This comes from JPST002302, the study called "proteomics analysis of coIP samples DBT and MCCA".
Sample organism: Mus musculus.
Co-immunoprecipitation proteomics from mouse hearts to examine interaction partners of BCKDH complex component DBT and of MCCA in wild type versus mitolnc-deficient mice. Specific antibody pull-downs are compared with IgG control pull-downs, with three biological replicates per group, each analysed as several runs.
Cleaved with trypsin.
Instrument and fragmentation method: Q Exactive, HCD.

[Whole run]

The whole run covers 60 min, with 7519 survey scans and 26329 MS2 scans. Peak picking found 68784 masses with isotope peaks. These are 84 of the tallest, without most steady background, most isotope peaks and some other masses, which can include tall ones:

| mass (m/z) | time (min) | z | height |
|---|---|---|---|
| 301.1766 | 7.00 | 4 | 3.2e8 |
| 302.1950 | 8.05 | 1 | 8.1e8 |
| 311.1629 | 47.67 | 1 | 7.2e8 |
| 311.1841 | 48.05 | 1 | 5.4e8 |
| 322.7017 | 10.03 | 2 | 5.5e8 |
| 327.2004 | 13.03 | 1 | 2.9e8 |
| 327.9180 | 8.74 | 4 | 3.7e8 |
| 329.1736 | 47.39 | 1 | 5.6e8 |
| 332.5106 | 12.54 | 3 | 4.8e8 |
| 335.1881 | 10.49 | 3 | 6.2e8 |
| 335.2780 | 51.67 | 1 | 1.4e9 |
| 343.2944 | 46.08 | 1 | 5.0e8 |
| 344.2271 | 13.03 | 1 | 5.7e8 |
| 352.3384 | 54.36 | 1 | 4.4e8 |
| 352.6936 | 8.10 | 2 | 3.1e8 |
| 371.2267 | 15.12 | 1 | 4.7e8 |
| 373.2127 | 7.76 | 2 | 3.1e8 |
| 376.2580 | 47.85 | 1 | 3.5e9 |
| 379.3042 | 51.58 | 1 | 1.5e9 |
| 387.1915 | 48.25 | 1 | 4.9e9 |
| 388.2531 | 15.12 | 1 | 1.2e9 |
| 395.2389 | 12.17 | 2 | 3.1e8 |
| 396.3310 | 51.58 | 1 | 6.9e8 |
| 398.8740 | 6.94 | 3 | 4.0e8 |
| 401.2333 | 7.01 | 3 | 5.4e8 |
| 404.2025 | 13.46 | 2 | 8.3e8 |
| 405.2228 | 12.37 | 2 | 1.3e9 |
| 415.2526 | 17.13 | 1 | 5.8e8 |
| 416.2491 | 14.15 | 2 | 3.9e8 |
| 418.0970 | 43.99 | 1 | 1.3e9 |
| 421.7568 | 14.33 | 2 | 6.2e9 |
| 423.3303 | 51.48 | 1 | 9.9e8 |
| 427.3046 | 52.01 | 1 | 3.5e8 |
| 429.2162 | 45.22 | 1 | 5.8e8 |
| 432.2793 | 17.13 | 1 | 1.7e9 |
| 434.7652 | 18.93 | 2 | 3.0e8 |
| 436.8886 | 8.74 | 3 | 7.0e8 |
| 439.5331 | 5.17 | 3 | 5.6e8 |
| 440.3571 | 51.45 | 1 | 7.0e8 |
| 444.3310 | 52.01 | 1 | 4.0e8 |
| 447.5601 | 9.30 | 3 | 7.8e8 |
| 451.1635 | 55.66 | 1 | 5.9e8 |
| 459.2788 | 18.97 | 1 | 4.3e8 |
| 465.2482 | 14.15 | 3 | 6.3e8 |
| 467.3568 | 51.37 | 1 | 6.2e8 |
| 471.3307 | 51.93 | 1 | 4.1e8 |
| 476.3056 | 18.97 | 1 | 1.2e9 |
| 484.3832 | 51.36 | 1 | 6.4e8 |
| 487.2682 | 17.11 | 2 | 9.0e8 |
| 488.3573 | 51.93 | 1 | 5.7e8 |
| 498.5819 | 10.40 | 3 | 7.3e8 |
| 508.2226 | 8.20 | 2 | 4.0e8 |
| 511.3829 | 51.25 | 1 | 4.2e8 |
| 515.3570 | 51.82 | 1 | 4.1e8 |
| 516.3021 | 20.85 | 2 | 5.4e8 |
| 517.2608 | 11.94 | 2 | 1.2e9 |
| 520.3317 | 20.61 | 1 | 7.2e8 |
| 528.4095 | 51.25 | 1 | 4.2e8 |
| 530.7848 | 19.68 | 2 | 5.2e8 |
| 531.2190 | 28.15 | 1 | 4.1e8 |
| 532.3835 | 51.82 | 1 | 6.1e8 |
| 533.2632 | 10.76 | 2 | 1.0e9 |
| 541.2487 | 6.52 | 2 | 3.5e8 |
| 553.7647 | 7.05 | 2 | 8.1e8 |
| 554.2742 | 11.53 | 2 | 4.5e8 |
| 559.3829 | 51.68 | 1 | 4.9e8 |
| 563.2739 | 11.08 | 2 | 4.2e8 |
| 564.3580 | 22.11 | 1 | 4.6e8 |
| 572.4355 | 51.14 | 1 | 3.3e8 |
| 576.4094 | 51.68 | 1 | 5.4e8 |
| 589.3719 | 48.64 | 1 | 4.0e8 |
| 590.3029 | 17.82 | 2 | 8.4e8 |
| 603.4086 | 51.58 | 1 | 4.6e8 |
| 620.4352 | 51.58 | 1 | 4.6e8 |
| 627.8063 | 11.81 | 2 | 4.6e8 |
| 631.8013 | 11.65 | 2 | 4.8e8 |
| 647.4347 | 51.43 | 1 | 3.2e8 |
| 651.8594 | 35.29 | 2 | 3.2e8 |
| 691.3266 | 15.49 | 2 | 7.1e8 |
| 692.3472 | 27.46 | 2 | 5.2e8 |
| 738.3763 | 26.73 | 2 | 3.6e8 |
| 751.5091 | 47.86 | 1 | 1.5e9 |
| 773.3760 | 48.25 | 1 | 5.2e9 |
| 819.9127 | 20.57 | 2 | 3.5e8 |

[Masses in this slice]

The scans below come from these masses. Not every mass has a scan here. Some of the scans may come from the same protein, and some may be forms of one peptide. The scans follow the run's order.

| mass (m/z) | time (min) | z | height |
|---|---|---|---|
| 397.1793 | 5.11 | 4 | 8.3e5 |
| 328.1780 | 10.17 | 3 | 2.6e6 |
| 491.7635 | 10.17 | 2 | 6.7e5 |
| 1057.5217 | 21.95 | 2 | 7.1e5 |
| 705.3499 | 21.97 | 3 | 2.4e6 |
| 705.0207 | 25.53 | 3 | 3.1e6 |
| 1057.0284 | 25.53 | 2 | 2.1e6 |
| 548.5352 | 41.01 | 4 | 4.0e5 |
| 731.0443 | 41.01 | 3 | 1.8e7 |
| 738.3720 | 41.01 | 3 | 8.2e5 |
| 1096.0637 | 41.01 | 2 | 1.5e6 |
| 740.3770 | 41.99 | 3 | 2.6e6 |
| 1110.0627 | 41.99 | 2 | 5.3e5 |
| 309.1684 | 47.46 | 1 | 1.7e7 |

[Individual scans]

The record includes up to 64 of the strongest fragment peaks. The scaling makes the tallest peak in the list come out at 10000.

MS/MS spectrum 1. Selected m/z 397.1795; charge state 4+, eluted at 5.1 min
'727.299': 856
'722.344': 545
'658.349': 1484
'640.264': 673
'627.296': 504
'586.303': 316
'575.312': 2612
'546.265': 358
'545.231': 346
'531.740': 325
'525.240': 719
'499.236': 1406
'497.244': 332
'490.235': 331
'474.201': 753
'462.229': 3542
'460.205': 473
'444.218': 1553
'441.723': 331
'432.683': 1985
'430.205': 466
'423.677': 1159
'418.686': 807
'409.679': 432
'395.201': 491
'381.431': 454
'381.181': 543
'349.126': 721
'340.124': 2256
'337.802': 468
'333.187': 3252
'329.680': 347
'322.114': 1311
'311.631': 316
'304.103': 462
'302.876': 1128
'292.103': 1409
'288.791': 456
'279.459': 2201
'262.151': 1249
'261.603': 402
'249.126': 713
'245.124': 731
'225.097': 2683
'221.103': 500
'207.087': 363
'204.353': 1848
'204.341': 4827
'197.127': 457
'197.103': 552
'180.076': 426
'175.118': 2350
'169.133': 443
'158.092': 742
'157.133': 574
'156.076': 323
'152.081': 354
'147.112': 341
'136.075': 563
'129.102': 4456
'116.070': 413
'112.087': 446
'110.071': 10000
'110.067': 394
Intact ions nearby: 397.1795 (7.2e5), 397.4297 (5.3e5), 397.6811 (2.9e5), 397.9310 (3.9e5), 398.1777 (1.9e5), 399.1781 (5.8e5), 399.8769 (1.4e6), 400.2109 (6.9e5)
Ranked matches:
1. HSN(+0.98)GKDSHM(+15.99)LEASR, 99%
Source protein: Protein prune homolog 2 (Prune2, Q52KR3)
Marked peaks: y1 (175.118) | y2 (262.151) | y3 (333.187) | y4 (462.229) | y5 (575.312) | y6 (722.344) | y7²⁺ (430.205) | b2 (225.097) | b3 (340.124) | b5 (525.240) | b6 (640.264) | b7 (727.299) | b8²⁺ (432.683) | b8³⁺ (288.791) | b9³⁺ (337.802) | y1-NH3 (158.092) | y2-NH3 (245.124) | y4-H2O (444.218) | y6-CH4SO (658.349) | b2-H2O (207.087) | b3-H2O (322.114) | b6-H2O²⁺ (311.631) | b8-H2O²⁺ (423.677) | a2 (197.103) | a5 (497.244) | precursor-CH4SO⁴⁺ (381.181) | Imm-H (110.071) | Imm-R-NH3 (112.087) | precursor-CH4SO⁴⁺ 13C (381.431)

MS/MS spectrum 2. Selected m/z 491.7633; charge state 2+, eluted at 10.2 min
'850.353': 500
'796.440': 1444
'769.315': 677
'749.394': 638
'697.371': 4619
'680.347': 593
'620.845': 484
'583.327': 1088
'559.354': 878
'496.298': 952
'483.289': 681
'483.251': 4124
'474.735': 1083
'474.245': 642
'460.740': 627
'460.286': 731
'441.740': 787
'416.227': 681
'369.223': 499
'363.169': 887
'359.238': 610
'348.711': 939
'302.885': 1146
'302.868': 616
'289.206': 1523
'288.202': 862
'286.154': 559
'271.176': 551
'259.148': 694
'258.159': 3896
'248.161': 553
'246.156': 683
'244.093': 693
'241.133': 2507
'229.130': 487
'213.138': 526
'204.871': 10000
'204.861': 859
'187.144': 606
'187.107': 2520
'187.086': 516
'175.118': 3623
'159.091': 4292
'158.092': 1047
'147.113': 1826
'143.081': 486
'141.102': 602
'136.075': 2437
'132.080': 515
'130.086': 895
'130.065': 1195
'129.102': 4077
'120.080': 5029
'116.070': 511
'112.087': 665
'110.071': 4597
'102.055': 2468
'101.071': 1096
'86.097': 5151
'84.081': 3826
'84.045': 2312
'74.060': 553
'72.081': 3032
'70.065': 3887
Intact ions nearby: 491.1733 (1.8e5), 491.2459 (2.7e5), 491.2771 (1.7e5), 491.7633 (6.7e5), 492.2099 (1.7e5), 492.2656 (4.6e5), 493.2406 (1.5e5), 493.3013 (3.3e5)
Ranked matches:
1. WVNSHLAR, 99%
Source protein: Spectrin beta chain, non-erythrocytic 1 (Sptbn1, Q62261) (or a close relative)
Marked peaks: y1 (175.118) | y2 (246.156) | y3 (359.238) | y4 (496.298) | y5 (583.327) | y6 (697.371) | y7 (796.440) | b2 (286.154) | y1-NH3 (158.092) | y2-NH3 (229.130) | y6-NH3 (680.347) | a2 (258.159) | precursor-NH3²⁺ (483.251) | Imm-V (72.081) | Imm-L/I (86.097) | Imm-H (110.071) | Imm-R-NH3 (112.087) | Imm-W (159.091)

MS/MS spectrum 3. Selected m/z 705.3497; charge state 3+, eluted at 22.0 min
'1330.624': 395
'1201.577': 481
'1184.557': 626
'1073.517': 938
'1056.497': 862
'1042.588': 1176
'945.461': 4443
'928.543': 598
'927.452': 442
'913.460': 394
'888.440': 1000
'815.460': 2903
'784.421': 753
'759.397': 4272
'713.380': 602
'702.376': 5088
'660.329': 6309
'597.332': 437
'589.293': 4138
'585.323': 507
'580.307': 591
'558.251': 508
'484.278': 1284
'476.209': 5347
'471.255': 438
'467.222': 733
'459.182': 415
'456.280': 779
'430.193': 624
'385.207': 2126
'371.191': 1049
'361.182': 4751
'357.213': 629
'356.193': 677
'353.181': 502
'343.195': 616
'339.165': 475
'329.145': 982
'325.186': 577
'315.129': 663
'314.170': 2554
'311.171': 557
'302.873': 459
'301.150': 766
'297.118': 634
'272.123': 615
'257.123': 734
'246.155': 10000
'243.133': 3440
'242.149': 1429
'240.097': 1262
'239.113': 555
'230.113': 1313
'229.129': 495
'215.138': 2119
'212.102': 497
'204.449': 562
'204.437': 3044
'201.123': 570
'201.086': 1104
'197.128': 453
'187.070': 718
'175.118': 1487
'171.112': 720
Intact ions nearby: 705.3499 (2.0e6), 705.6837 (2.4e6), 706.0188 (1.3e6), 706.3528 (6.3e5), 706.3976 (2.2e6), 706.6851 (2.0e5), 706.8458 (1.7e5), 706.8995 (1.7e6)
Ranked matches:
1. LEAAVTQAEQQGEVALN(+0.98)DAR, 99%
Marked peaks: y1 (175.118) | y2 (246.155) | y3 (361.182) | y4 (476.209) | y5 (589.293) | y6 (660.329) | y7 (759.397) | y8 (888.440) | y9 (945.461) | y10 (1073.517) | y11 (1201.577) | y12 (1330.624) | b2 (243.133) | b3 (314.170) | b4 (385.207) | b5 (484.278) | b6 (585.323) | b7 (713.380) | b8 (784.421) | b9 (913.460) | y2-NH3 (229.129) | y4-NH3 (459.182) | y9-H2O (927.452) | y10-NH3 (1056.497) | y11-NH3 (1184.557) | a2 (215.138) | a4 (357.213) | a5 (456.280) | AV internal (171.112) | GE internal (187.070) | EA internal (201.086) | VT internal (201.123) | TQ-H2O internal (212.102) | TQ internal (230.113) | AAV internal (242.149) | QQ internal (257.123) | EAA internal (272.123) | QGE-H2O internal (297.118) | TQA internal (301.150) | QGE internal (315.129) | QAE internal (329.145) | AAVT internal (343.195) | EAAV internal (371.191) | TQAE internal (430.193)

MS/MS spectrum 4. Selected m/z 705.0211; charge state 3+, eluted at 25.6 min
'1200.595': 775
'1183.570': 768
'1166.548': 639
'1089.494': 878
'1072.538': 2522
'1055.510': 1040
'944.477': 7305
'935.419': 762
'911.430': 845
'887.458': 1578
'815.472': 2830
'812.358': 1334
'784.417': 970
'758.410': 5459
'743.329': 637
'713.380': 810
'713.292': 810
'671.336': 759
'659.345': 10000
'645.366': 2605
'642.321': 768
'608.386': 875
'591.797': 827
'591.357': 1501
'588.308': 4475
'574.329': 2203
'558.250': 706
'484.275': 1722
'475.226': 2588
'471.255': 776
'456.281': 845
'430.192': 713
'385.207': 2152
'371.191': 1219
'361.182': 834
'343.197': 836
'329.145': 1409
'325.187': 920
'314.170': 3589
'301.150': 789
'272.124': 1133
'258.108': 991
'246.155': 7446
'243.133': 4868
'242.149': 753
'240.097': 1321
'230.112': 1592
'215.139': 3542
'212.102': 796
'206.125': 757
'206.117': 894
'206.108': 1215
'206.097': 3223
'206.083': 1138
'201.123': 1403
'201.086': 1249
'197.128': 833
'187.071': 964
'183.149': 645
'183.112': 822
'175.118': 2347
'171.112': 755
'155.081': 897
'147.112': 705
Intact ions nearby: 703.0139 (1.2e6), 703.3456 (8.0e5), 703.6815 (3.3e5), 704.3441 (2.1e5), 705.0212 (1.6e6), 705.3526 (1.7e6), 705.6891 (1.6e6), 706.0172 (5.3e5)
Compared with scan 3, the neutral mass is about 0.99 Da lighter. Recurring here: scan 3's b3, b4, b5, b7, b8, y1, y2 and y3. Moved by the same mass: that scan's y4 to 475.226, y5 to 588.308, y6 to 659.345, y7 to 758.410, y8 to 887.458.
Ranked matches:
1. LEAAVTQAEQQGEVALNDAR, 99%
Marked peaks: y1 (175.118) | y2 (246.155) | y3 (361.182) | y4 (475.226) | y5 (588.308) | y6 (659.345) | y7 (758.410) | y8 (887.458) | y9 (944.477) | y10 (1072.538) | y11 (1200.595) | b2 (243.133) | b3 (314.170) | b4 (385.207) | b5 (484.275) | b7 (713.380) | b8 (784.417) | y6-NH3 (642.321) | y10-NH3 (1055.510) | y11-NH3 (1183.570) | y11-H2O²⁺ (591.797) | a2 (215.139) | a5 (456.281) | AV internal (171.112) | VT-H2O internal (183.112) | GE internal (187.071) | EA internal (201.086) | VT internal (201.123) | TQ-H2O internal (212.102) | TQ internal (230.112) | EQ-H2O internal (240.097) | AAV internal (242.149) | EQ internal (258.108) | EAA internal (272.124) | TQA internal (301.150) | QAE internal (329.145) | AAVT internal (343.197) | EAAV internal (371.191) | TQAE internal (430.192)

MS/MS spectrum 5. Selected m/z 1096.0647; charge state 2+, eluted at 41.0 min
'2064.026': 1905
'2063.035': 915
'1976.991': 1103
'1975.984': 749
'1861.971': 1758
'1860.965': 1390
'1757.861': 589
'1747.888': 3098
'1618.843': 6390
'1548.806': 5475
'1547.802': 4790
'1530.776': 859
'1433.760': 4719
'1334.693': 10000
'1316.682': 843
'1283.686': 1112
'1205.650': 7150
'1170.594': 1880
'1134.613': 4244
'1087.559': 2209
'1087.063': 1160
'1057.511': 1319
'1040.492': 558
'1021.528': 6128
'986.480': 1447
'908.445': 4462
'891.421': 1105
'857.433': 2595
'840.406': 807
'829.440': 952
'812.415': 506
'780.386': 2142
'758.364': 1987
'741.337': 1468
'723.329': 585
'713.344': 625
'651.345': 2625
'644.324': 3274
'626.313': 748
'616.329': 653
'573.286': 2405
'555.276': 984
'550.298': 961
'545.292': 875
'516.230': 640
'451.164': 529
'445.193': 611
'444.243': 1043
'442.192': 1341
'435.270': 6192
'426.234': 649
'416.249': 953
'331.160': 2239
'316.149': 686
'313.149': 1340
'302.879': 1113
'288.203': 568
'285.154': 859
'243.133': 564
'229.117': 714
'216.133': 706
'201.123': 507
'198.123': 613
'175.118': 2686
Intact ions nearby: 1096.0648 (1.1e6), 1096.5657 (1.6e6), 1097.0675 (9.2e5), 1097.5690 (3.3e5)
Ranked matches:
1. KSDLEANVEALIQETDFLR, 99%
Marked peaks: y1 (175.118) | y2 (288.203) | y3 (435.270) | y4 (550.298) | y5 (651.345) | y6 (780.386) | y7 (908.445) | y8 (1021.528) | y9 (1134.613) | y10 (1205.650) | y11 (1334.693) | y12 (1433.760) | y13 (1547.802) | y14 (1618.843) | y15 (1747.888) | y16 (1860.965) | y17 (1975.984) | y18 (2063.035) | b2 (216.133) | b3 (331.160) | b4 (444.243) | b5 (573.286) | b6 (644.324) | b7 (758.364) | b8 (857.433) | b9 (986.480) | b10 (1057.511) | b11 (1170.594) | b12 (1283.686) | y7-NH3 (891.421) | y11-H2O (1316.682) | y13-NH3 (1530.776) | b2-H2O (198.123) | b3-H2O (313.149) | b4-H2O (426.234) | b5-H2O (555.276) | b6-H2O (626.313) | b7-NH3 (741.337) | b8-NH3 (840.406) | b10-NH3 (1040.492) | b15-H2O²⁺ (812.415) | a4 (416.249) | a5 (545.292) | a6 (616.329) | a8 (829.440) | precursor-H2O²⁺ (1087.063) | precursor-NH3²⁺ (1087.559) | DL-CO internal (201.123) | DL internal (229.117) | LE internal (243.133) | ANV internal (285.154) | SDL internal (316.149) | SDLE internal (445.193) | y13 13C (1548.806) | y16 13C (1861.971) | y17 13C (1976.991) | y18 13C (2064.026)

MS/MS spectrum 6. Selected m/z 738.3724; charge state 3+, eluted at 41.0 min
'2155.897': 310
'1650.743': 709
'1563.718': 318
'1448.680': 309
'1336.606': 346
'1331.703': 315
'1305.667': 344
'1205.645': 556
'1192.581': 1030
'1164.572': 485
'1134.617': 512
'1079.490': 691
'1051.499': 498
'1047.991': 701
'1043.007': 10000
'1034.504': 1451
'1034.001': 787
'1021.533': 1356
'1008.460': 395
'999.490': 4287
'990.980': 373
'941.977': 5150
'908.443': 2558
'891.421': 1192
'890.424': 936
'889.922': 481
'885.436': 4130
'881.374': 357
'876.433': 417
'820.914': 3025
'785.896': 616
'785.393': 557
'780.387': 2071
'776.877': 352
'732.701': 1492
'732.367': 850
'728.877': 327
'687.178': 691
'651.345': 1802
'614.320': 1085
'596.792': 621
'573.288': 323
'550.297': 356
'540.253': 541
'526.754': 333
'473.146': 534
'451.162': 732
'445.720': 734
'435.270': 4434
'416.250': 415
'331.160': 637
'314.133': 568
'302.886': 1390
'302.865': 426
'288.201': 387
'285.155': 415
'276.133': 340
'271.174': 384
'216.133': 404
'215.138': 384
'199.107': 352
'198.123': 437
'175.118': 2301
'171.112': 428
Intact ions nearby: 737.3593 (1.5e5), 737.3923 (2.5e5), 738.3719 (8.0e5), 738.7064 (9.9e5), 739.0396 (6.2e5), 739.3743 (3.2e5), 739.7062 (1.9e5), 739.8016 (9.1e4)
Relative to scan 5, the neutral mass is about 21.98 Da heavier. The peaks in common include that scan's y3, y4, y5, y6, y7, y8, y9 and y10. Moved by the same mass: that scan's b9 to 1008.460, b10 to 1079.490, b11 to 1192.581, b12 to 1305.667.
Ranked matches:
1. KSDLEANVEALIQETDFLR with a sodium ion in place of a proton (+21.982 Da); the site is not settled, 90%
Marked peaks: y1 (175.118) | y2 (288.201) | y3 (435.270) | y4 (550.297) | y5 (651.345) | y6 (780.387) | y7 (908.443) | y8 (1021.533) | y9 (1134.617) | y10 (1205.645) | y13²⁺ (785.393) | y14²⁺ (820.914) | y15²⁺ (885.436) | y16²⁺ (941.977) | y17²⁺ (999.490) | y18²⁺ (1043.007) | b2 (216.133) | b3 (331.160) | b5 (573.288) | b9 (1008.460) | b10 (1079.490) | b10²⁺ (540.253) | b11 (1192.581) | b11²⁺ (596.792) | b12 (1305.667) | b16²⁺ (889.922) | y2-NH3 (271.174) | y7-NH3 (891.421) | y7-H2O²⁺ (445.720) | y13-NH3²⁺ (776.877) | y15-H2O²⁺ (876.433) | y17-NH3²⁺ (990.980) | y18-H2O²⁺ (1034.001) | b2-H2O (198.123) | b2-NH3 (199.107) | b3-NH3 (314.133) | a10 (1051.499) | precursor-H2O³⁺ (732.367) | precursor-NH3³⁺ (732.701) | ANV internal (285.155) | y13²⁺ 13C (785.896) | b16²⁺ 13C (890.424) | y18-H2O²⁺ 13C (1034.504)

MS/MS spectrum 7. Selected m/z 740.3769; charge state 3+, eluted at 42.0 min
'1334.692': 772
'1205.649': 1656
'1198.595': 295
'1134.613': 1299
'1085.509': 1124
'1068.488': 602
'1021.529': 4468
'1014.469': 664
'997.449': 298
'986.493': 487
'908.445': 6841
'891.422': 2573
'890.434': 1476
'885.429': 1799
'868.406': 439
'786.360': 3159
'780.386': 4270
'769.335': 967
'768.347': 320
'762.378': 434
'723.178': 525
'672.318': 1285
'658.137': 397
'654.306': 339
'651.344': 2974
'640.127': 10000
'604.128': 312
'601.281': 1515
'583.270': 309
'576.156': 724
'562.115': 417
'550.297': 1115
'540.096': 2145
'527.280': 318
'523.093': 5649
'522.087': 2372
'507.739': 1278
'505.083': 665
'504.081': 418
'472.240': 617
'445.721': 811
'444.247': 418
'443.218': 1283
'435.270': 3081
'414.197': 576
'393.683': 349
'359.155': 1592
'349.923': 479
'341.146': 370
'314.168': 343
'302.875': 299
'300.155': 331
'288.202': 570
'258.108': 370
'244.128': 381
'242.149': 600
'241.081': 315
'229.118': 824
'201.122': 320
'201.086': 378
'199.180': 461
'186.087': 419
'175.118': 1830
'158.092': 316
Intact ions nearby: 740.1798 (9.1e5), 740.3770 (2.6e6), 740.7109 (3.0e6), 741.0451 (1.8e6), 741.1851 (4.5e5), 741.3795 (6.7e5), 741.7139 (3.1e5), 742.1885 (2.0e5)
Against scan 5, this peptide measures about 27.99 Da heavier. Recurring here: that scan's y4, y5, y6, y7, y8, y9, y10 and y11. Shifted by that mass: that scan's b2 to 244.128, b3 to 359.155, b4 to 472.240, b5 to 601.281, b6 to 672.318.
Ranked matches:
1. (+27.99)-KSDLEANVEALIQETDFLR, 90%
Marked peaks: y1 (175.118) | y2 (288.202) | y3 (435.270) | y4 (550.297) | y5 (651.344) | y6 (780.386) | y7 (908.445) | y8 (1021.529) | y9 (1134.613) | y10 (1205.649) | y11 (1334.692) | b2 (244.128) | b3 (359.155) | b4 (472.240) | b5 (601.281) | b6 (672.318) | b7 (786.360) | b7²⁺ (393.683) | b8 (885.429) | b8²⁺ (443.218) | b9 (1014.469) | b9²⁺ (507.739) | b10 (1085.509) | b11 (1198.595) | y1-NH3 (158.092) | y6-H2O (762.378) | y7-H2O (890.434) | y7-NH3 (891.422) | y7-H2O²⁺ (445.721) | b3-H2O (341.146) | b5-H2O (583.270) | b6-H2O (654.306) | b7-H2O (768.347) | b7-NH3 (769.335) | b8-NH3 (868.406) | b9-NH3 (997.449) | b10-NH3 (1068.488) | a4 (444.247) | AN internal (186.087) | EA internal (201.086) | DL-CO internal (201.122) | DL internal (229.118) | IQ internal (242.149) | QE internal (258.108) | VEA internal (300.155) | LEA internal (314.168) | EANV internal (414.197)

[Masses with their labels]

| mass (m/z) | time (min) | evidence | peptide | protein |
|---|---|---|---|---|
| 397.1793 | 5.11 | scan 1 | HSN(+0.98)GKDSHM(+15.99)LEASR | Prune2 |
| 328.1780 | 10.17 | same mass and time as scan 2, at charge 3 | WVNSHLAR | Sptbn1 (or a close relative) |
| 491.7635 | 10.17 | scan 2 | WVNSHLAR | Sptbn1 (or a close relative) |
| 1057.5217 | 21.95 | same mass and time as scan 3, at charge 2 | LEAAVTQAEQQGEVALN(+0.98)DAR | - |
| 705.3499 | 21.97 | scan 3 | LEAAVTQAEQQGEVALN(+0.98)DAR | - |
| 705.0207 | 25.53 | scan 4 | LEAAVTQAEQQGEVALNDAR | - |
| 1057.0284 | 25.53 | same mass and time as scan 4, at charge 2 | LEAAVTQAEQQGEVALNDAR | - |
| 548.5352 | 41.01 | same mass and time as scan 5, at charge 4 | KSDLEANVEALIQETDFLR | - |
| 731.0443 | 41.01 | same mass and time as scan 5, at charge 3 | KSDLEANVEALIQETDFLR | - |
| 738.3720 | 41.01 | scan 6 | KSDLEANVEALIQETDFLR + a sodium ion in place of a proton (+21.982 Da) (site open) | - |
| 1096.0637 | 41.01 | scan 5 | KSDLEANVEALIQETDFLR | - |
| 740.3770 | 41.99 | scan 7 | (+27.99)-KSDLEANVEALIQETDFLR | - |
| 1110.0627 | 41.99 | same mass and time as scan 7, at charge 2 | (+27.99)-KSDLEANVEALIQETDFLR | - |
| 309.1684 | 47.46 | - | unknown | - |